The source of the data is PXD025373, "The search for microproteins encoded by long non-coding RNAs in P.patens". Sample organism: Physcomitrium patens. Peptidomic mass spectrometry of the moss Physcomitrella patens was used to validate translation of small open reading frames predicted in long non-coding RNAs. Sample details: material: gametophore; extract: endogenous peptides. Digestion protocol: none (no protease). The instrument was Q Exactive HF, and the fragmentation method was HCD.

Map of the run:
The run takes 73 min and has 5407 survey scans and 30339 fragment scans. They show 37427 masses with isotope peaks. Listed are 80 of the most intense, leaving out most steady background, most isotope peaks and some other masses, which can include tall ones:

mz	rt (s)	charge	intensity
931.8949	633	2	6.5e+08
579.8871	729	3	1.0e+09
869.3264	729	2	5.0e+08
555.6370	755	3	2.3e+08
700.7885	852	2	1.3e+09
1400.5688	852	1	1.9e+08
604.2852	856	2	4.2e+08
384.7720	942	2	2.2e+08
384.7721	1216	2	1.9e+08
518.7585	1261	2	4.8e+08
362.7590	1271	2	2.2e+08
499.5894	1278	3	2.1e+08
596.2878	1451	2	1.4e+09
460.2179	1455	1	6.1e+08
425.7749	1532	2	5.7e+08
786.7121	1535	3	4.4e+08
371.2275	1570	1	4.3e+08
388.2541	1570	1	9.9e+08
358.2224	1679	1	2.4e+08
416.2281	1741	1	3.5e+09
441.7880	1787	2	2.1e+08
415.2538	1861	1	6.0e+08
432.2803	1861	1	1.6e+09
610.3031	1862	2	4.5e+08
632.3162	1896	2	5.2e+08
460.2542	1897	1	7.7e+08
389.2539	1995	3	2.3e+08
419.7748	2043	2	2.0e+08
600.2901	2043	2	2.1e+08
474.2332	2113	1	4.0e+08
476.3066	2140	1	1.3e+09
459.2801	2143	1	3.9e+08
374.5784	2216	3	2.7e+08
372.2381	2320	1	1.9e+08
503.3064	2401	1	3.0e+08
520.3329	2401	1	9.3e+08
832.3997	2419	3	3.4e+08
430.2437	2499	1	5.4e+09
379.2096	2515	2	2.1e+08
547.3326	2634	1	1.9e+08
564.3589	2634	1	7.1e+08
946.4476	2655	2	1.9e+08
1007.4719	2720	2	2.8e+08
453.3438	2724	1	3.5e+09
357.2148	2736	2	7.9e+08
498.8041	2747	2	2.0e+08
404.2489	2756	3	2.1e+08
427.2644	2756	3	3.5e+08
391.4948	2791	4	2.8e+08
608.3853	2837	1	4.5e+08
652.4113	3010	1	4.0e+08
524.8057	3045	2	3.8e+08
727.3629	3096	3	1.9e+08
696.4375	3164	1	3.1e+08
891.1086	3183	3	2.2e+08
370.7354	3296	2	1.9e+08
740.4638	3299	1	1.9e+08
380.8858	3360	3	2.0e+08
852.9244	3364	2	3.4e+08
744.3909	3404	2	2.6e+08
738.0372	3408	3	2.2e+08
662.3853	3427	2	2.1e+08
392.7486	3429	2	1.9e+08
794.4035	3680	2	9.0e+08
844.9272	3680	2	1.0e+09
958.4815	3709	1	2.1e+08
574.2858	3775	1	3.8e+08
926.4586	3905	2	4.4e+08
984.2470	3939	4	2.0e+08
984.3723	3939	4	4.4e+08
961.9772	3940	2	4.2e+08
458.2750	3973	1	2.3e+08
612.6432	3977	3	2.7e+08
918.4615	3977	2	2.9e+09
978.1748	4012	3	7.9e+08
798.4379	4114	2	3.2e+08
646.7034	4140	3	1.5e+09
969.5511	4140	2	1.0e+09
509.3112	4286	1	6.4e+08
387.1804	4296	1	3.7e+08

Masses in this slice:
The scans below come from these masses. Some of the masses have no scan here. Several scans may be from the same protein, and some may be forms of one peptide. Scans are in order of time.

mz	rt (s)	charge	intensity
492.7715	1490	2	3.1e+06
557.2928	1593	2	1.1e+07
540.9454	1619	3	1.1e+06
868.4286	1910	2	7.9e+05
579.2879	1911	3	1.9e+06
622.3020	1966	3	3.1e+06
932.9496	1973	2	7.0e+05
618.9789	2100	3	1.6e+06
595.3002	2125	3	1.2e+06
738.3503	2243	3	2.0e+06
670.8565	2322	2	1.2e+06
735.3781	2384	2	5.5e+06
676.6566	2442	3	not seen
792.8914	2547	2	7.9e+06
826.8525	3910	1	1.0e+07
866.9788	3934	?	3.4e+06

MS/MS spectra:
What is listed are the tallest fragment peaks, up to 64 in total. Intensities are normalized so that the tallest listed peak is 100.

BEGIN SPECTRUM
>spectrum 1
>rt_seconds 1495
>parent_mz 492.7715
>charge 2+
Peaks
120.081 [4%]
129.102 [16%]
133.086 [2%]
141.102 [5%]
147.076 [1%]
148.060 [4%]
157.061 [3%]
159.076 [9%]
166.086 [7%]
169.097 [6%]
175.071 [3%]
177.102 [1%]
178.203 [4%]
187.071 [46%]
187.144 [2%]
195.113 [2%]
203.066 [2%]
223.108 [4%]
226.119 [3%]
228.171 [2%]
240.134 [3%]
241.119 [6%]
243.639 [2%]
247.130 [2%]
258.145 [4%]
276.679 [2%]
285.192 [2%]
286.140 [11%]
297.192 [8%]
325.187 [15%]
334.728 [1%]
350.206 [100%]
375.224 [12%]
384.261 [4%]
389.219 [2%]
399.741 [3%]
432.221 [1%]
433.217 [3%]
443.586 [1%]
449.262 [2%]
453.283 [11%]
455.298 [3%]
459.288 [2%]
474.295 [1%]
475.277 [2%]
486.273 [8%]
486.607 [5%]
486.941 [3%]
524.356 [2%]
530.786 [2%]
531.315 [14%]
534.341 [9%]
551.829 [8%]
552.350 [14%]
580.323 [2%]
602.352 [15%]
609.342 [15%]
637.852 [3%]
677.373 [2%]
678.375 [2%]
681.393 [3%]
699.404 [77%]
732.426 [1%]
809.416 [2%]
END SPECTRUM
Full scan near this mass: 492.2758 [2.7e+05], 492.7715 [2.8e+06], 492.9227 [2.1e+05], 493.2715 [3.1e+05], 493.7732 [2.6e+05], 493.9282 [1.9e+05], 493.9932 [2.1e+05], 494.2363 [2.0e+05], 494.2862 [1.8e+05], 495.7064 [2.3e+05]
Ion assignments: {"y1+ +E": 148.06, "y2+ +V": 247.13, "y3+ +K": 375.22, "y4+ +V": 474.30, "y5+ +G": 531.32, "y6+ +A": 602.35, "y7+ +P": 699.40, "y7++": 350.21, "y8++ +V": 399.74, "b2+ +DA": 187.07, "b3+ +V": 286.14, "y7-H2O+": 681.39, "a2+": 159.08, "a3+": 258.15, "internal PA-CO": 141.10, "internal PA": 169.10, "internal PAG": 226.12, "internal VK": 228.17, "internal GVK": 285.19, "internal VPAG": 325.19, "internal GVKV": 384.26, "internal PAGVK": 453.28, "internal PAGVKV": 552.35}
Best hit: DAVPAGVKVE - 99%

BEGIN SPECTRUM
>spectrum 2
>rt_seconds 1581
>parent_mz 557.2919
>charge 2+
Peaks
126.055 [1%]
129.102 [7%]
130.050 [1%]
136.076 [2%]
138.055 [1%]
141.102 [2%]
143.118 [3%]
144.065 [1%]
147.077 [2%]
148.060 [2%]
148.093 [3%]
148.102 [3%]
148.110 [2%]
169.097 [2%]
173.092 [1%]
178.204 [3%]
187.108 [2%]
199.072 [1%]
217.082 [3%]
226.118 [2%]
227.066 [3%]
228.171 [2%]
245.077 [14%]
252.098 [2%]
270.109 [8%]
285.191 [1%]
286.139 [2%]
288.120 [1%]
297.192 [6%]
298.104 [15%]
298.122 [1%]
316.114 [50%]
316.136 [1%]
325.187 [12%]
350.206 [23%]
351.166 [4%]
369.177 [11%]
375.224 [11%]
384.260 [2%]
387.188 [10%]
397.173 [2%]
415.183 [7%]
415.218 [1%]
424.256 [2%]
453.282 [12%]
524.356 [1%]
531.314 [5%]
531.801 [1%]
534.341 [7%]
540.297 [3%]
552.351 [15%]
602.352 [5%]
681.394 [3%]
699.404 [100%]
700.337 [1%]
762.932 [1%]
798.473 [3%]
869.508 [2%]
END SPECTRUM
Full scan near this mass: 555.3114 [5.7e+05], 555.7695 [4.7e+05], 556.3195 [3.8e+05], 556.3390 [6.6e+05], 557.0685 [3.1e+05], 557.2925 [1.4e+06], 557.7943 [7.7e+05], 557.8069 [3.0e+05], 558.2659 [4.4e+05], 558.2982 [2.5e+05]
Relative to scan 1, the neutral mass is about 129.04 Da heavier. Shared peaks include scan 1's y1+, y3+, y5+, y6+, y7+ and y7++. Shifted by that mass: scan 1's b2+ to 316.11 (b3+ here), b3+ to 415.18 (b4+ here).
Ion assignments: {"y1+ +E": 148.06, "y3+ +KV": 375.22, "y5+ +GV": 531.31, "y6+ +A": 602.35, "y7+ +P": 699.40, "y7++": 350.21, "y8+ +V": 798.47, "y9+ +A": 869.51, "b2+ +ED": 245.08, "b3+ +A": 316.11, "b4+ +V": 415.18, "y1-H2O+": 130.05, "y7-H2O+": 681.39, "b2-H2O+": 227.07, "b3-H2O+": 298.10, "b4-H2O+": 397.17, "a2+": 217.08, "a3+": 288.12, "a4+": 387.19, "internal PA-CO": 141.10, "internal PA": 169.10, "internal PAG": 226.12, "internal VK": 228.17, "internal GVK": 285.19, "internal DAV": 286.14, "internal VPAG": 325.19, "internal GVKV": 384.26, "internal PAGVK": 453.28, "internal PAGVKV": 552.35}
Best hit: EDAVPAGVKVE - 98%

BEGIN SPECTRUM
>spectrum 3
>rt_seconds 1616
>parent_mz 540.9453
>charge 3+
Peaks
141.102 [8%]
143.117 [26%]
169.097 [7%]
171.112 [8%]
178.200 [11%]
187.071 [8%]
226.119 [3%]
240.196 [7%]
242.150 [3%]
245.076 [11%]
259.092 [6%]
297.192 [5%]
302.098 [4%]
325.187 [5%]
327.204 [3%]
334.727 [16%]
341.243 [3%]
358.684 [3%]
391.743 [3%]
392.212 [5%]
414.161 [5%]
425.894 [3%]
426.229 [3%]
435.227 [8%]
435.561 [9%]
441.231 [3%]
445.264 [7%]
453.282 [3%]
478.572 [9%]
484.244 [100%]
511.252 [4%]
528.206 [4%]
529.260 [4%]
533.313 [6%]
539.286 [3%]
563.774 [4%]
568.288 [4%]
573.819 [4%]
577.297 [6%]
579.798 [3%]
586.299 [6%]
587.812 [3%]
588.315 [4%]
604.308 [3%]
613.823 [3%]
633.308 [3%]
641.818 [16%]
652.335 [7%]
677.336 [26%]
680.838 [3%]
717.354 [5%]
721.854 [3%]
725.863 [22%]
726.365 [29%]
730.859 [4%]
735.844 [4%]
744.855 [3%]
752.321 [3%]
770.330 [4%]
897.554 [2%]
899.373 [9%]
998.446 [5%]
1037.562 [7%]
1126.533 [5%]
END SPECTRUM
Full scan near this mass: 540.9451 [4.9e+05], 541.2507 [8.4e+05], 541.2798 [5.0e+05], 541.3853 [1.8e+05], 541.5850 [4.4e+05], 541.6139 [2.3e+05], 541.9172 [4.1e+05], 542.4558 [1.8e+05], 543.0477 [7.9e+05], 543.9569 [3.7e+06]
Ion assignments: {"y3+ +HEE": 414.16, "y4+ +N": 528.21, "y6+ +EI": 770.33, "y7+ +E": 899.37, "y8+ +V": 998.45, "y9+ +K": 1126.53, "y9++": 563.77, "y11++ +GV": 641.82, "y12++ +A": 677.34, "y13++ +P": 725.86, "y13+++": 484.24, "b2+ +AV": 171.11, "y2-H2O+": 259.09, "y6-H2O+": 752.32, "y10-H2O++": 604.31, "y11-NH3++": 633.31, "y13-NH3++": 717.35, "a2+": 143.12, "internal PAG": 226.12, "internal VPAG": 325.19, "internal PAGVK": 453.28, "y13++ 13C": 726.37}
Best hit: AVPAGVKVEEINHEE - 99%

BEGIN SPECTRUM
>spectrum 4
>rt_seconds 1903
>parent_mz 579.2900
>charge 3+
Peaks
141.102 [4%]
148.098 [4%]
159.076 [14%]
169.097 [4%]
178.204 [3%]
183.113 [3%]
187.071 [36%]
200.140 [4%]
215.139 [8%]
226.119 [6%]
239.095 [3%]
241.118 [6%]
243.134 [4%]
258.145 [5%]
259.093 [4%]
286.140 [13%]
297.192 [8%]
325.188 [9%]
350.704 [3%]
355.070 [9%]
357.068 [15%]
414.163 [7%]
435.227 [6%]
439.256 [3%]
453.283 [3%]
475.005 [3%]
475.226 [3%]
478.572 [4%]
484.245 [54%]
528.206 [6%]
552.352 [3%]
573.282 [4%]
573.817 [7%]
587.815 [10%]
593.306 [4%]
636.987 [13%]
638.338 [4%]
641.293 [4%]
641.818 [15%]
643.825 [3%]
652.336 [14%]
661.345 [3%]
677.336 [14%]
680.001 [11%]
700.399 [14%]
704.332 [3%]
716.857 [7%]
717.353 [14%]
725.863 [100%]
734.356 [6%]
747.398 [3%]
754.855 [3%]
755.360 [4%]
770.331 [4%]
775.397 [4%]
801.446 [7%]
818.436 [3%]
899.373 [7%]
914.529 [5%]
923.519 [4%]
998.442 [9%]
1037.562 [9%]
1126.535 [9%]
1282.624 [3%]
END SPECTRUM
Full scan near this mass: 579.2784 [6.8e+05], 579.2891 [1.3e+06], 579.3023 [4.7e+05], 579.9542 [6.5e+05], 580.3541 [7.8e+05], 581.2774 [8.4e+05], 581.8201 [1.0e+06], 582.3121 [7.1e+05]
Relative to scan 3, the neutral mass is about 115.03 Da heavier. Shared peaks include scan 3's y6+, y7+, y8+, y9+, y11++, y12++, y13++ and y13+++. Shifted by that mass: that scan's b2+ to 286.14 (b3+ here).
Ion assignments: {"y3+ +HEE": 414.16, "y4+ +N": 528.21, "y5+ +I": 641.29, "y6+ +E": 770.33, "y7+ +E": 899.37, "y8+ +V": 998.44, "y9+ +K": 1126.54, "y11+ +GV": 1282.62, "y11++": 641.82, "y12++ +A": 677.34, "y13++ +P": 725.86, "y13+++": 484.25, "y14++ +V": 775.40, "b2+ +DA": 187.07, "b3+ +V": 286.14, "y2-H2O+": 259.09, "y13-H2O++": 716.86, "y13-NH3++": 717.35, "a2+": 159.08, "a3+": 258.15, "precursor-H2O+++": 573.28, "internal PA-CO": 141.10, "internal PA": 169.10, "internal EI-CO": 215.14, "internal PAG": 226.12, "internal EI": 243.13, "internal VPAG": 325.19, "internal PAGVK": 453.28, "internal PAGVKV": 552.35}
Best hit: DAVPAGVKVEEINHEE - 99%

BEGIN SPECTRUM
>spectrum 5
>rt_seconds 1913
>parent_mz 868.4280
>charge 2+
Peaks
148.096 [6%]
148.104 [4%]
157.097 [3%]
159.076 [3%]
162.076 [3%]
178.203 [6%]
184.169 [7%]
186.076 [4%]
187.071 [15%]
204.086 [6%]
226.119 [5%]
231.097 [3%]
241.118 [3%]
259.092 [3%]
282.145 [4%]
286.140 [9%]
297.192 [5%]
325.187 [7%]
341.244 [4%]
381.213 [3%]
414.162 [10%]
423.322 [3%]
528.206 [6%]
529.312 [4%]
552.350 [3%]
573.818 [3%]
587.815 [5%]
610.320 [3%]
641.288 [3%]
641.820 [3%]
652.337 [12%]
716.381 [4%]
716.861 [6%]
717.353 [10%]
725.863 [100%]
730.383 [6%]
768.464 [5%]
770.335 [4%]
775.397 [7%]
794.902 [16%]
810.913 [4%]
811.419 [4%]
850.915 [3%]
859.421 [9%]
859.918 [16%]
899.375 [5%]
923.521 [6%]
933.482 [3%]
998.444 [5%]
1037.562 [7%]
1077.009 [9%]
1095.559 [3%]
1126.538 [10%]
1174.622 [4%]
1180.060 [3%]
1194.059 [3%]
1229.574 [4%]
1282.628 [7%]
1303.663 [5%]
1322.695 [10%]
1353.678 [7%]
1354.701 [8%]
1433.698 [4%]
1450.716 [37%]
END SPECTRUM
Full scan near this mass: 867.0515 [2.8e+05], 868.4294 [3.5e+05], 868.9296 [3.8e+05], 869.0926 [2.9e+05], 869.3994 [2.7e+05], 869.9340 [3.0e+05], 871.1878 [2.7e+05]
Same neutral mass as scan 4, in a different charge state and at about the same time. The peaks in common include that scan's y6+, y7+, y8+, y9+, y11+, y11++, y13++ and y14++.
Ion assignments: {"y3+ +HEE": 414.16, "y4+ +N": 528.21, "y5+ +I": 641.29, "y6+ +E": 770.34, "y7+ +E": 899.38, "y8+ +V": 998.44, "y9+ +K": 1126.54, "y11+ +GV": 1282.63, "y11++": 641.82, "y13+ +PA": 1450.72, "y13++": 725.86, "y14++ +V": 775.40, "y15++ +A": 810.91, "b2+ +DA": 187.07, "b3+ +V": 286.14, "b7+": 610.32, "b11+": 1095.56, "b13+ +IN": 1322.70, "b14++ +H": 730.38, "b15++ +E": 794.90, "y2-H2O+": 259.09, "y13-NH3+": 1433.70, "y13-H2O++": 716.86, "y13-NH3++": 717.35, "a2+": 159.08, "precursor-H2O++": 859.42, "precursor-NH3++": 859.92, "internal GV": 157.10, "internal PAG": 226.12, "internal VPAG": 325.19, "internal PAGVKV": 552.35, "y15++ 13C": 811.42}
Best hit: DAVPAGVKVEEINHEE - 99%

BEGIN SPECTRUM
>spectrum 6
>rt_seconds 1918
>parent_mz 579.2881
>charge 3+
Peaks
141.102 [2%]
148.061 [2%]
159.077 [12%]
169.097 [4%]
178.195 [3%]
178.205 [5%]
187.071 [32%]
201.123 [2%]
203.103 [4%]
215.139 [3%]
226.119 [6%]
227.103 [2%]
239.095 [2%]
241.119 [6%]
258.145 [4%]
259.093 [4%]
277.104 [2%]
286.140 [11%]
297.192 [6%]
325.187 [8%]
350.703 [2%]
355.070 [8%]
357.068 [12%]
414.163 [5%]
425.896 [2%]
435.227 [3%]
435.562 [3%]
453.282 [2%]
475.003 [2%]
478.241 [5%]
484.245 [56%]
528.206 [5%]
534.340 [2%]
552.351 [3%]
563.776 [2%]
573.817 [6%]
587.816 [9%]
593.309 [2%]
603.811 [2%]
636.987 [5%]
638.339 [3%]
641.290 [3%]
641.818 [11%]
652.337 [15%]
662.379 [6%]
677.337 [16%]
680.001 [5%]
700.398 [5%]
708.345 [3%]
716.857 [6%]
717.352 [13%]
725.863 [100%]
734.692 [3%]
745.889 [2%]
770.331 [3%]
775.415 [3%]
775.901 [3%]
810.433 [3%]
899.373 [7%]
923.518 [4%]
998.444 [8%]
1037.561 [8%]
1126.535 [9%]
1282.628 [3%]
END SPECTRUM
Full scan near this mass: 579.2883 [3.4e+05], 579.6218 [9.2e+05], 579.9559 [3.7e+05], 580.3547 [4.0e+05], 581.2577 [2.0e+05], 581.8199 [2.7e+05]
Same neutral mass as scan 5, at another charge and at about the same time. Shared peaks include scan 5's y5+, y6+, y7+, y8+, y9+, y11+, y11++ and y13++.
Ion assignments: {"y1+ +E": 148.06, "y2+ +E": 277.10, "y3+ +H": 414.16, "y4+ +N": 528.21, "y5+ +I": 641.29, "y6+ +E": 770.33, "y7+ +E": 899.37, "y8+ +V": 998.44, "y9+ +K": 1126.54, "y9++": 563.78, "y11+ +GV": 1282.63, "y11++": 641.82, "y12++ +A": 677.34, "y13++ +P": 725.86, "y13+++": 484.25, "b2+ +DA": 187.07, "b3+ +V": 286.14, "y2-H2O+": 259.09, "y13-H2O++": 716.86, "y13-NH3++": 717.35, "a2+": 159.08, "a3+": 258.15, "internal PA-CO": 141.10, "internal PA": 169.10, "internal PAG": 226.12, "internal VPAG": 325.19, "internal PAGVK": 453.28, "internal PAGVKV": 552.35}
Best hit: DAVPAGVKVEEINHEE - 99%

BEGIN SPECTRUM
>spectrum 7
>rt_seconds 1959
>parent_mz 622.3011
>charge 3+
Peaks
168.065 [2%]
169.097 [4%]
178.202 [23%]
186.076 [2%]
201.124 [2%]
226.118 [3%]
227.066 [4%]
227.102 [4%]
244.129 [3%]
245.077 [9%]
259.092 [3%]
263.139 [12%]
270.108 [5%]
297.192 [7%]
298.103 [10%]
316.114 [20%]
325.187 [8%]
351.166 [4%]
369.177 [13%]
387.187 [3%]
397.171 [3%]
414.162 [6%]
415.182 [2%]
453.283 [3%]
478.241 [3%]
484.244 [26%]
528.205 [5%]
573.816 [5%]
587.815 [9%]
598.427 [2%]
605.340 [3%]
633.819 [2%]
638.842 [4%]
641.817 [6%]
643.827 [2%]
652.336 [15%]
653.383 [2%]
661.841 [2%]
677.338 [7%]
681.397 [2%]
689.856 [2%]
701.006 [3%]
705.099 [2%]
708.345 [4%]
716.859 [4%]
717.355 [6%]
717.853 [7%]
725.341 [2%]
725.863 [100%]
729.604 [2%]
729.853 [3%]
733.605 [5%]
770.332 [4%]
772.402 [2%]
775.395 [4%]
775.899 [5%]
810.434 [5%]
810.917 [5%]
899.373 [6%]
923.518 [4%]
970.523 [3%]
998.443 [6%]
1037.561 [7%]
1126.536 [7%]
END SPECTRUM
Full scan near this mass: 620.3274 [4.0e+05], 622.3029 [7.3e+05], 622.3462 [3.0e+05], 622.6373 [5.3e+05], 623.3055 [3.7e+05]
Relative to scan 4, the neutral mass is about 129.03 Da heavier. Recurring here: scan 4's y6+, y7+, y8+, y9+, y11++, y12++, y13++ and y14++. Shifted by that mass: scan 4's b2+ to 316.11 (b3+ here), b3+ to 415.18 (b4+ here).
Ion assignments: {"y3+ +HEE": 414.16, "y4+ +N": 528.21, "y6+ +EI": 770.33, "y7+ +E": 899.37, "y8+ +V": 998.44, "y9+ +K": 1126.54, "y11++ +GV": 641.82, "y12++ +A": 677.34, "y13++ +P": 725.86, "y14++ +V": 775.40, "y15++ +A": 810.92, "b2+ +ED": 245.08, "b3+ +A": 316.11, "b4+ +V": 415.18, "y2-H2O+": 259.09, "y13-H2O++": 716.86, "b2-H2O+": 227.07, "b3-H2O+": 298.10, "b4-H2O+": 397.17, "b14-NH3++": 717.85, "a4+": 387.19, "internal PA": 169.10, "internal PAG": 226.12, "internal VPAG": 325.19, "internal PAGVK": 453.28, "y13-H2O++ 13C": 717.36, "y14++ 13C": 775.90}
Best hit: EDAVPAGVKVEEINHEE - 99%

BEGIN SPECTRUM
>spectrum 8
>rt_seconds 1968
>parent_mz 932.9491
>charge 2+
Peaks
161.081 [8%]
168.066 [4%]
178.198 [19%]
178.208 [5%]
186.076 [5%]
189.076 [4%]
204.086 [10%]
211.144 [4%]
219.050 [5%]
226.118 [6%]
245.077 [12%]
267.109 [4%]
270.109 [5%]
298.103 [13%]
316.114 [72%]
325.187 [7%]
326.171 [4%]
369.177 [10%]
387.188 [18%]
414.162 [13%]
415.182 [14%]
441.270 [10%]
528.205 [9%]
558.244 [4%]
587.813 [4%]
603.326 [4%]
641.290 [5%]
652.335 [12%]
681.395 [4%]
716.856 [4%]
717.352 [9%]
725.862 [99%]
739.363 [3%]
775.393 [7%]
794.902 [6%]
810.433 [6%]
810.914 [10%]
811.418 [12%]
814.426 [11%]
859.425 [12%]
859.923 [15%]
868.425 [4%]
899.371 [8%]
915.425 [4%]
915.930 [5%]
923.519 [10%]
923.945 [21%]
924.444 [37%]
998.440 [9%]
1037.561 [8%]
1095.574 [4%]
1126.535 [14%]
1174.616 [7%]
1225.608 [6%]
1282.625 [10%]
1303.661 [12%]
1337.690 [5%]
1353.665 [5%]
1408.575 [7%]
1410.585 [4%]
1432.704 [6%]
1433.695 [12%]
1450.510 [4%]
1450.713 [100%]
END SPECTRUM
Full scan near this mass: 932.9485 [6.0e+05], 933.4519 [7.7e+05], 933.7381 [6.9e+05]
The same neutral mass as scan 7, in a different charge state and at about the same time. Shared peaks include scan 7's y3+, y4+, y7+, y8+, y9+, y13++, y14++ and y15++.
Ion assignments: {"y3+ +HEE": 414.16, "y4+ +N": 528.21, "y5+ +I": 641.29, "y7+ +EE": 899.37, "y8+ +V": 998.44, "y9+ +K": 1126.54, "y10+ +V": 1225.61, "y11+ +G": 1282.63, "y12+ +A": 1353.67, "y13+ +P": 1450.71, "y13++": 725.86, "y14++ +V": 775.39, "y15++ +A": 810.91, "y16++ +D": 868.43, "b2+ +ED": 245.08, "b3+ +A": 316.11, "b4+ +V": 415.18, "b8+": 739.36, "b11+ +KVE": 1095.57, "b13+ +EI": 1337.69, "b15++ +NH": 794.90, "b16++ +E": 859.43, "y13-H2O+": 1432.70, "y13-NH3+": 1433.70, "y13-H2O++": 716.86, "y13-NH3++": 717.35, "y16-NH3++": 859.92, "b3-H2O+": 298.10, "a4+": 387.19, "precursor-H2O++": 923.95, "precursor-NH3++": 924.44, "internal PAG": 226.12, "internal HE": 267.11, "internal VPAG": 325.19, "y15++ 13C": 811.42}
Best hit: EDAVPAGVKVEEINHEE - 99%

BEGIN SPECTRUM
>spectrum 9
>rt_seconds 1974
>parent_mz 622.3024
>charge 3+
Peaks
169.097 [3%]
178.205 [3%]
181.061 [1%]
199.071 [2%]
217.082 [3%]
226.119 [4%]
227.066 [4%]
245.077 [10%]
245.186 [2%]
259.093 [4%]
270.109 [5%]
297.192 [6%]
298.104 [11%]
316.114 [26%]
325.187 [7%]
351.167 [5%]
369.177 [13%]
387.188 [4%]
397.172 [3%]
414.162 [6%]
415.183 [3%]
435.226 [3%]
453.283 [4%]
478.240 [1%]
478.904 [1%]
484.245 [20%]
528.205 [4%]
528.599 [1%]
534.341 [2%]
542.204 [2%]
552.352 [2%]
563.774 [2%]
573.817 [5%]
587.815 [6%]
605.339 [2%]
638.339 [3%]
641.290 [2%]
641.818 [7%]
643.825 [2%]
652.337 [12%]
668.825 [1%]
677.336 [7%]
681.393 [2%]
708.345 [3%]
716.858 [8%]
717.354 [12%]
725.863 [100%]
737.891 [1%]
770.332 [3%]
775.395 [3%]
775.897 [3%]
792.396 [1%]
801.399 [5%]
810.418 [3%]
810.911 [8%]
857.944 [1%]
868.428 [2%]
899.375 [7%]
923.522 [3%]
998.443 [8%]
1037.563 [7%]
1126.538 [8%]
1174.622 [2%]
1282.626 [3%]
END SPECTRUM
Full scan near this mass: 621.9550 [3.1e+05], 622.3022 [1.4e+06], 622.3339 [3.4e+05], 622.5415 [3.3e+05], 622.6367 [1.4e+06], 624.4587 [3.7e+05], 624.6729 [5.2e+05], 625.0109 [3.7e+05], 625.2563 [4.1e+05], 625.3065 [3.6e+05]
Same neutral mass as scan 8, in a different charge state and at about the same time. The peaks in common include that scan's y7+, y8+, y9+, y11+, y13++, y14++, y15++ and y16++.
Ion assignments: {"y3+ +HEE": 414.16, "y4+ +N": 528.21, "y5+ +I": 641.29, "y6+ +E": 770.33, "y7+ +E": 899.38, "y8+ +V": 998.44, "y9+ +K": 1126.54, "y9++": 563.77, "y11+ +GV": 1282.63, "y11++": 641.82, "y12++ +A": 677.34, "y13++ +P": 725.86, "y14++ +V": 775.40, "y15++ +A": 810.91, "y16++ +D": 868.43, "b2+ +ED": 245.08, "b3+ +A": 316.11, "b4+ +V": 415.18, "y2-H2O+": 259.09, "y12-NH3++": 668.83, "y13-H2O++": 716.86, "b2-H2O+": 227.07, "b3-H2O+": 298.10, "b4-H2O+": 397.17, "a2+": 217.08, "a4+": 387.19, "internal PA": 169.10, "internal PAG": 226.12, "internal VPAG": 325.19, "internal PAGVK": 453.28, "internal PAGVKV": 552.35, "y13-H2O++ 13C": 717.35, "y14++ 13C": 775.90}
Best hit: EDAVPAGVKVEEINHEE - 99%

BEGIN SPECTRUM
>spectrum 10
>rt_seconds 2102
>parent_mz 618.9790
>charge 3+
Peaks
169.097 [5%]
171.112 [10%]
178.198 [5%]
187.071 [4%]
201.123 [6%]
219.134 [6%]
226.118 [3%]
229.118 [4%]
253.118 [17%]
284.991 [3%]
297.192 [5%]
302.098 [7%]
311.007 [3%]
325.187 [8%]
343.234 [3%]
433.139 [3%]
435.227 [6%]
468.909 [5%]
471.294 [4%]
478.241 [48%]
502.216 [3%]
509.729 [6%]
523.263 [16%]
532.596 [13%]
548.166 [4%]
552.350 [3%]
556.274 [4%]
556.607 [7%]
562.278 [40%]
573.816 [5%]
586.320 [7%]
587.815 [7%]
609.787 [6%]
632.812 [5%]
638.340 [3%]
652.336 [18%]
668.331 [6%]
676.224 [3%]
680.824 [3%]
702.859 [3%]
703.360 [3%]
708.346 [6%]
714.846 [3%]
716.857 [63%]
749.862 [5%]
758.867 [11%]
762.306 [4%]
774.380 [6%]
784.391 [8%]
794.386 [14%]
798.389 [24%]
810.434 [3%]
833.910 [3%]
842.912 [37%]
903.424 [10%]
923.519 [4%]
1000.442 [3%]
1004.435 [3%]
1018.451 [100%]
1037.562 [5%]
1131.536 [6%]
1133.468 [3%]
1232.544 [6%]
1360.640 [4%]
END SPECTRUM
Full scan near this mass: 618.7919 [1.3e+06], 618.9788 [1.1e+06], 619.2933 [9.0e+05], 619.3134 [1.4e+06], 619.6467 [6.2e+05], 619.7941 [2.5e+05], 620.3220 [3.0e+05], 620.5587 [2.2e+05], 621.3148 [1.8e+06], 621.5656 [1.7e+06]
Compared with scan 3, the neutral mass is about 234.10 Da heavier. The peaks in common include scan 3's b2+. Moved by the same mass: that scan's y4+ to 762.31 (y6+ here), y6+ to 1004.44 (y8+ here), y7+ to 1133.47 (y9+ here), y8+ to 1232.54 (y10+ here), y9+ to 1360.64 (y11+ here).
Ion assignments: {"y2+ +YA": 253.12, "y6+": 762.31, "y8+ +EI": 1004.44, "y9+ +E": 1133.47, "y10+ +V": 1232.54, "y11+ +K": 1360.64, "y11++": 680.82, "y13++ +GV": 758.87, "y14++ +A": 794.39, "y15++ +P": 842.91, "y15+++": 562.28, "b2+ +AV": 171.11, "y13-H2O++": 749.86, "y15-H2O++": 833.91}
Best hit: AVPAGVKVEEINHEEYA - 99%

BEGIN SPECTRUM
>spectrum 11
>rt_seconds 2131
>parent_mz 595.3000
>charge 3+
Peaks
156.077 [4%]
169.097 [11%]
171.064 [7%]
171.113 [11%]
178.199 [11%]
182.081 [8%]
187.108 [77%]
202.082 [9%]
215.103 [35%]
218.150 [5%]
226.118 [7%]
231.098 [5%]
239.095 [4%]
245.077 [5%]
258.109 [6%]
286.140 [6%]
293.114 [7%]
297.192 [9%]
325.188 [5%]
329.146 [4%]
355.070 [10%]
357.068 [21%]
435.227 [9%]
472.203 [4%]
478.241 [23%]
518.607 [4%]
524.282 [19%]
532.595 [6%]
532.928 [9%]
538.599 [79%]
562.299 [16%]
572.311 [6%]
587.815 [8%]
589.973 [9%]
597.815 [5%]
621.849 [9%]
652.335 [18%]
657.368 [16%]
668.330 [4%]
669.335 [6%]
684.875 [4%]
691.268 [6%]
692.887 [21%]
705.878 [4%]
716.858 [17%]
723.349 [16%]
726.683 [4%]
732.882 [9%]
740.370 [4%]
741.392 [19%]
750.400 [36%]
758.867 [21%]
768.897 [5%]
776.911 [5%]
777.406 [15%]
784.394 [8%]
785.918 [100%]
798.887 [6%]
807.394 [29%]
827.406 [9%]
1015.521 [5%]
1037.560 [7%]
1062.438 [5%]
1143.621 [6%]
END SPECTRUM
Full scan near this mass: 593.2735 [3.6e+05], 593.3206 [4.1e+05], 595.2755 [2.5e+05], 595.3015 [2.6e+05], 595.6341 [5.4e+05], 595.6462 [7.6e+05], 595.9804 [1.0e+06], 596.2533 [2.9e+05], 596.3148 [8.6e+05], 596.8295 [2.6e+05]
Relative to scan 10, the neutral mass is about 71.04 Da lighter. Shared peaks include scan 10's b2+. Moved by the same mass, divided by the ion's charge: scan 10's y2+ to 182.08 (y1+ here), y6+ to 691.27 (y5+ here), y9+ to 1062.44 (y8+ here), y13++ to 723.35 (y12++ here), y14++ to 758.87 (y13++ here).
Ion assignments: {"y1+ +Y": 182.08, "y5+": 691.27, "y8+ +EEI": 1062.44, "y12++": 723.35, "y13++ +A": 758.87, "y14++ +P": 807.39, "y14+++": 538.60, "b2+ +AV": 171.11, "y2-H2O+": 293.11, "y14-NH3++": 798.89}
Best hit: AVPAGVKVEEINHEEY - 90%

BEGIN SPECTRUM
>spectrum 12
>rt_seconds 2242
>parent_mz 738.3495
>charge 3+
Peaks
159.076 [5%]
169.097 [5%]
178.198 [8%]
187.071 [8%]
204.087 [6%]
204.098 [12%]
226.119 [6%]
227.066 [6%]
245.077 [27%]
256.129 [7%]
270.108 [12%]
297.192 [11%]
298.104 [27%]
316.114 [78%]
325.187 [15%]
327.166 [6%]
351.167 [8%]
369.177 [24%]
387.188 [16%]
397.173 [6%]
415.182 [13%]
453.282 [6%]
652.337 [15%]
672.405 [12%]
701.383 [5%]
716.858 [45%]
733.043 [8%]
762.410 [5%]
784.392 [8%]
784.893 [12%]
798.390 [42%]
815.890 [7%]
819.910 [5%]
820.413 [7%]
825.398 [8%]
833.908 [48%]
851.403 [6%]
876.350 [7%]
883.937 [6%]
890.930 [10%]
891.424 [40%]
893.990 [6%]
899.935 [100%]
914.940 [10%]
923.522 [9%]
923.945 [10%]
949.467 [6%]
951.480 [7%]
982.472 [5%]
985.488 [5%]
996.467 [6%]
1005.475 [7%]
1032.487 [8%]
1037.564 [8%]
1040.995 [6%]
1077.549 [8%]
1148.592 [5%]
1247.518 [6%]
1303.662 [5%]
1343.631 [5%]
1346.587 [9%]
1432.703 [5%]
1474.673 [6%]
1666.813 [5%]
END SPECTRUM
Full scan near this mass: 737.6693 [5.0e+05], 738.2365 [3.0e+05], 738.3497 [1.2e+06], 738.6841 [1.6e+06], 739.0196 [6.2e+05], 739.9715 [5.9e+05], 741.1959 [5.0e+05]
Against scan 9, the neutral mass is about 348.14 Da heavier. Recurring here: that scan's b2+, b3+ and b4+. Moved by the same mass, divided by the ion's charge: that scan's y4+ to 876.35 (y7+ here), y7+ to 1247.52 (y10+ here), y8+ to 1346.59 (y11+ here), y9+ to 1474.67 (y12+ here), y11++ to 815.89 (y14++ here).
Ion assignments: {"y2+ +AN": 204.10, "y7+": 876.35, "y10+ +EEI": 1247.52, "y11+ +V": 1346.59, "y12+ +K": 1474.67, "y14++ +GV": 815.89, "y15++ +A": 851.40, "y16++ +P": 899.94, "y17++ +V": 949.47, "b2+ +ED": 245.08, "b3+ +A": 316.11, "b4+ +V": 415.18, "b17++": 923.95, "b18++ +Y": 1005.48, "b19++ +A": 1041.00, "y2-NH3+": 187.07, "y16-H2O++": 890.93, "y16-NH3++": 891.42, "b2-H2O+": 227.07, "b3-H2O+": 298.10, "b4-H2O+": 397.17, "b11-H2O+": 1077.55, "b17-H2O++": 914.94, "b18-H2O++": 996.47, "b19-NH3++": 1032.49, "a4+": 387.19, "internal PA": 169.10, "internal PAG": 226.12, "internal VPAG": 325.19, "internal PAGVK": 453.28}
Best hit: EDAVPAGVKVEEINHEEYAN - 99%

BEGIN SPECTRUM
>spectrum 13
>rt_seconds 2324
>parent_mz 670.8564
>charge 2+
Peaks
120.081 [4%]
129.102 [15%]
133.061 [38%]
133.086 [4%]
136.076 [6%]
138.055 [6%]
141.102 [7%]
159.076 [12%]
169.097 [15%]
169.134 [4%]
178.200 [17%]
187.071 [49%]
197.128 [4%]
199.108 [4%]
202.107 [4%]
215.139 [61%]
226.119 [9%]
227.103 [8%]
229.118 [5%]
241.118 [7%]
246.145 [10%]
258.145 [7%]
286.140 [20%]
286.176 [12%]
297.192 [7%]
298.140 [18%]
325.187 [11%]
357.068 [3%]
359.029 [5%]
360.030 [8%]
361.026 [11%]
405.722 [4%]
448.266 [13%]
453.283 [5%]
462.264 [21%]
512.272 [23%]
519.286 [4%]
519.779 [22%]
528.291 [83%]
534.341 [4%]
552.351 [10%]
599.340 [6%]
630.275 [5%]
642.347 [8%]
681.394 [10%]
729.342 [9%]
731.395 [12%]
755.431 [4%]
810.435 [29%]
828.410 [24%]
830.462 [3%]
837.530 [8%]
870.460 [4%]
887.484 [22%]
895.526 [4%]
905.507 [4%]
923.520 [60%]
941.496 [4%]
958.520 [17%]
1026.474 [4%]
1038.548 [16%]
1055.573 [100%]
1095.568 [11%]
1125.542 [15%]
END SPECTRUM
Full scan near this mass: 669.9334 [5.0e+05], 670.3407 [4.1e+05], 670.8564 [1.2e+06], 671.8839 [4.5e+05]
Ion assignments: {"y1+ +N": 133.06, "y2+ +I": 246.15, "y6+": 731.40, "y7+ +V": 830.46, "y8+ +G": 887.48, "y9+ +A": 958.52, "y10+ +P": 1055.57, "y10++": 528.29, "b2+ +DA": 187.07, "b3+ +V": 286.14, "b11+": 1095.57, "y2-NH3+": 229.12, "y8-NH3+": 870.46, "y9-NH3+": 941.50, "y10-NH3+": 1038.55, "y10-H2O++": 519.29, "y10-NH3++": 519.78, "a2+": 159.08, "a3+": 258.15, "internal PA-CO": 141.10, "internal PA": 169.10, "internal VP-CO": 169.13, "internal VP": 197.13, "internal PAG": 226.12, "internal VPAG": 325.19, "internal PAGVK": 453.28, "internal PAGVKV": 552.35}
Best hit: DAVPAGVKVEEIN - 50%; or DAVPAGVKVEELN - 50%

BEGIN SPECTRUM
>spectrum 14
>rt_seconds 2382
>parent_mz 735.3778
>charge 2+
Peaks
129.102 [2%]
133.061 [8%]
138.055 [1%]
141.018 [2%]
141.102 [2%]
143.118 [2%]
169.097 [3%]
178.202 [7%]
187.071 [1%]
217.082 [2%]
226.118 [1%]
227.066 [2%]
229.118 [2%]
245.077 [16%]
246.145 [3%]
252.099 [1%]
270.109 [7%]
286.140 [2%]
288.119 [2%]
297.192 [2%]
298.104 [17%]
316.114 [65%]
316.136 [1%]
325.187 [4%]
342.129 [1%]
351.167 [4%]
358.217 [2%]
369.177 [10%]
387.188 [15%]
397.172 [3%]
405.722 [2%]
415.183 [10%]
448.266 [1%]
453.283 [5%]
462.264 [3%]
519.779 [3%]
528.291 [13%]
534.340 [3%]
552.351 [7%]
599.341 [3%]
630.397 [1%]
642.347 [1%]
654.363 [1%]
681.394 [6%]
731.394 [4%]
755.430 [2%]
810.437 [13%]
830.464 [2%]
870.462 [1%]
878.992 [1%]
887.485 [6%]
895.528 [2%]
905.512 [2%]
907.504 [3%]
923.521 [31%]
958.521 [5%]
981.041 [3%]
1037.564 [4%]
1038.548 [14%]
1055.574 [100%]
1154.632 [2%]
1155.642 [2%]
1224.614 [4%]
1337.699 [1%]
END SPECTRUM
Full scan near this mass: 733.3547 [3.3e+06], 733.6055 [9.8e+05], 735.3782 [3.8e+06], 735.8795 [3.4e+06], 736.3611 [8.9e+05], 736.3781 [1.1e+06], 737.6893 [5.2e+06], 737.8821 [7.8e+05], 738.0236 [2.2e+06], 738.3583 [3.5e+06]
Ion assignments: {"y1+ +N": 133.06, "y2+ +I": 246.15, "y6+": 731.39, "y7+ +V": 830.46, "y8+ +G": 887.49, "y9+ +A": 958.52, "y10+ +P": 1055.57, "y10++": 528.29, "b2+ +ED": 245.08, "b3+ +A": 316.11, "b4+ +V": 415.18, "b12+": 1224.61, "b13+ +I": 1337.70, "y2-NH3+": 229.12, "y8-NH3+": 870.46, "y10-H2O+": 1037.56, "y10-NH3+": 1038.55, "y10-NH3++": 519.78, "b2-H2O+": 227.07, "b3-H2O+": 298.10, "b4-H2O+": 397.17, "a2+": 217.08, "a3+": 288.12, "a4+": 387.19, "internal PA-CO": 141.10, "internal PA": 169.10, "internal DA": 187.07, "internal PAG": 226.12, "internal DAV": 286.14, "internal VPAG": 325.19, "internal PAGVK": 453.28, "internal PAGVKV": 552.35}
Best hit: EDAVPAGVKVEEIN - 50%; or EDAVPAGVKVEELN - 50%

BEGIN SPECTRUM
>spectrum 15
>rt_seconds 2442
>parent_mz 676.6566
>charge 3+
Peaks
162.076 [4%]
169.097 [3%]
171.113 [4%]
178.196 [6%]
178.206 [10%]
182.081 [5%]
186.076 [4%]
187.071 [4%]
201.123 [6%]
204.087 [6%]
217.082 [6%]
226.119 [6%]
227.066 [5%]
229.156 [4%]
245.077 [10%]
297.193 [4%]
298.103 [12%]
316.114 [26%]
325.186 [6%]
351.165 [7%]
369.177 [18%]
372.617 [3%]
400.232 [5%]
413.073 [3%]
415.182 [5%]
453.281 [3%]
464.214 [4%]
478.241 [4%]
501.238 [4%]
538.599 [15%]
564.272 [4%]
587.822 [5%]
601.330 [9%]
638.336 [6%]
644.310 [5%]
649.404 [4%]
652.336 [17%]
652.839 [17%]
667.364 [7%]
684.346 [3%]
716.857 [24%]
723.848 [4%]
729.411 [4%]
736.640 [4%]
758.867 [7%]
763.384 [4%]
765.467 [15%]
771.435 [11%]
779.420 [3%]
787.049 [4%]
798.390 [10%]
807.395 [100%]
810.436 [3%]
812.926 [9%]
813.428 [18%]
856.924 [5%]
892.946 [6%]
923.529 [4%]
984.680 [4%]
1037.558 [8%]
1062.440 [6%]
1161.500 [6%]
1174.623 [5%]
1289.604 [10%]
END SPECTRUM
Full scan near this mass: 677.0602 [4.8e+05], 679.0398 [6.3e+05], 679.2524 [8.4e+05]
Against scan 9, the neutral mass is about 163.06 Da heavier. Recurring here: that scan's b2+, b3+ and b4+. Moved by the same mass, divided by the ion's charge: scan 9's y7+ to 1062.44 (y8+ here), y8+ to 1161.50 (y9+ here), y9+ to 1289.60 (y10+ here), y12++ to 758.87 (y13++ here), y13++ to 807.40 (y14++ here).
Ion assignments: {"y1+ +Y": 182.08, "y8+": 1062.44, "y9+ +V": 1161.50, "y10+ +K": 1289.60, "y13++ +AGV": 758.87, "y14++ +P": 807.40, "y15++ +V": 856.92, "b2+ +ED": 245.08, "b3+ +A": 316.11, "b4+ +V": 415.18, "y14-H2O++": 798.39, "b2-H2O+": 227.07, "b3-H2O+": 298.10, "a2+": 217.08, "internal PAG": 226.12, "internal VPAG": 325.19, "internal PAGVK": 453.28}
Best hit: EDAVPAGVKVEEINHEEY - 90%

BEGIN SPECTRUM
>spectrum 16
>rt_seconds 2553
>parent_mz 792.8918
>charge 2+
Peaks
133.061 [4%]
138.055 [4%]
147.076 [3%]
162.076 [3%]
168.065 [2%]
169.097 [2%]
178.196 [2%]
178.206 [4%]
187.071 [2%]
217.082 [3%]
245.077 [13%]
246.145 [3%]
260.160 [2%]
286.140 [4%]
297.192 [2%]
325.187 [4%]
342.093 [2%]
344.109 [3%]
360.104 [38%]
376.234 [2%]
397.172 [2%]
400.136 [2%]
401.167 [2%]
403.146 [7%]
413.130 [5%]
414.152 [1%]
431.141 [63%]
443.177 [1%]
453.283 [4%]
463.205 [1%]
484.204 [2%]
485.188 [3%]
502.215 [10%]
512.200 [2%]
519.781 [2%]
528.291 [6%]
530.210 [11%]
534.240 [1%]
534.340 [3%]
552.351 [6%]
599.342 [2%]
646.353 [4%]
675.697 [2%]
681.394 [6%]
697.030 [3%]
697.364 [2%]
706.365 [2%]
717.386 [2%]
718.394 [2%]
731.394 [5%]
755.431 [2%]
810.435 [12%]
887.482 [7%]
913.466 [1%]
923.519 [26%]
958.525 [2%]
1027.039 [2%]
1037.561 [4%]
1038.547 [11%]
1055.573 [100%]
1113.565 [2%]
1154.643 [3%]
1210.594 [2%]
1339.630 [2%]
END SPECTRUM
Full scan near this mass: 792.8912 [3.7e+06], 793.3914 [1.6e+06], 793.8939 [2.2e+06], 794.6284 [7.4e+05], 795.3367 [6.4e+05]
Ion assignments: {"y1+ +N": 133.06, "y2+ +I": 246.15, "y6+": 731.39, "y8+ +GV": 887.48, "y9+ +A": 958.53, "y10+ +P": 1055.57, "y10++": 528.29, "y11+ +V": 1154.64, "b2+ +DE": 245.08, "b3+ +D": 360.10, "b4+ +A": 431.14, "b5+ +V": 530.21, "b12+": 1210.59, "b13+ +E": 1339.63, "y10-H2O+": 1037.56, "y10-NH3+": 1038.55, "y10-NH3++": 519.78, "b3-H2O+": 342.09, "b4-H2O+": 413.13, "b5-H2O+": 512.20, "a2+": 217.08, "a4+": 403.15, "a5+": 502.22, "internal PA": 169.10, "internal DA": 187.07, "internal DAV": 286.14, "internal VPAG": 325.19, "internal PAGVK": 453.28, "internal PAGVKV": 552.35}
Best hit: DEDAVPAGVKVEEIN - 50%; or DEDAVPAGVKVEELN - 50%

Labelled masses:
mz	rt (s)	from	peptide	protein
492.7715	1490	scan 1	DAVPAGVKVE	Plastocyanin (A9RT82)
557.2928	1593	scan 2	EDAVPAGVKVE	Plastocyanin (A9RT82)
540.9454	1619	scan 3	AVPAGVKVEEINHEE	Plastocyanin (A9RT82)
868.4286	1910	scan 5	DAVPAGVKVEEINHEE	Plastocyanin (A9RT82)
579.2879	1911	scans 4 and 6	DAVPAGVKVEEINHEE	Plastocyanin (A9RT82)
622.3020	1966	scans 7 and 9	EDAVPAGVKVEEINHEE	Plastocyanin (A9RT82)
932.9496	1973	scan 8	EDAVPAGVKVEEINHEE	Plastocyanin (A9RT82)
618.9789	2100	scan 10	AVPAGVKVEEINHEEYA	Plastocyanin (A9RT82)
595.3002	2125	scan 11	AVPAGVKVEEINHEEY	Plastocyanin (A9RT82)
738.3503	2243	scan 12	EDAVPAGVKVEEINHEEYAN	Plastocyanin (A9RT82)
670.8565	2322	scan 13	DAVPAGVKVEEIN (I or L uncertain)	Plastocyanin (A9RT82)
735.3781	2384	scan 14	EDAVPAGVKVEEIN (I or L uncertain)	Plastocyanin (A9RT82)
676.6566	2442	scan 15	EDAVPAGVKVEEINHEEY	Plastocyanin (A9RT82)
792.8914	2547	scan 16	DEDAVPAGVKVEEIN (I or L uncertain)	Plastocyanin (A9RT82)
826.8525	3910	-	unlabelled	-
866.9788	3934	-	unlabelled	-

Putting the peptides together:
- Scans 1, 2, 3, 4, 5, 6, 7, 8, 9, 10, 11, 12, 13, 14, 15 and 16: 12 peptides of Plastocyanin (LOC112274486, A9RT82). These scans cover residues 112-132 of its 167 residues.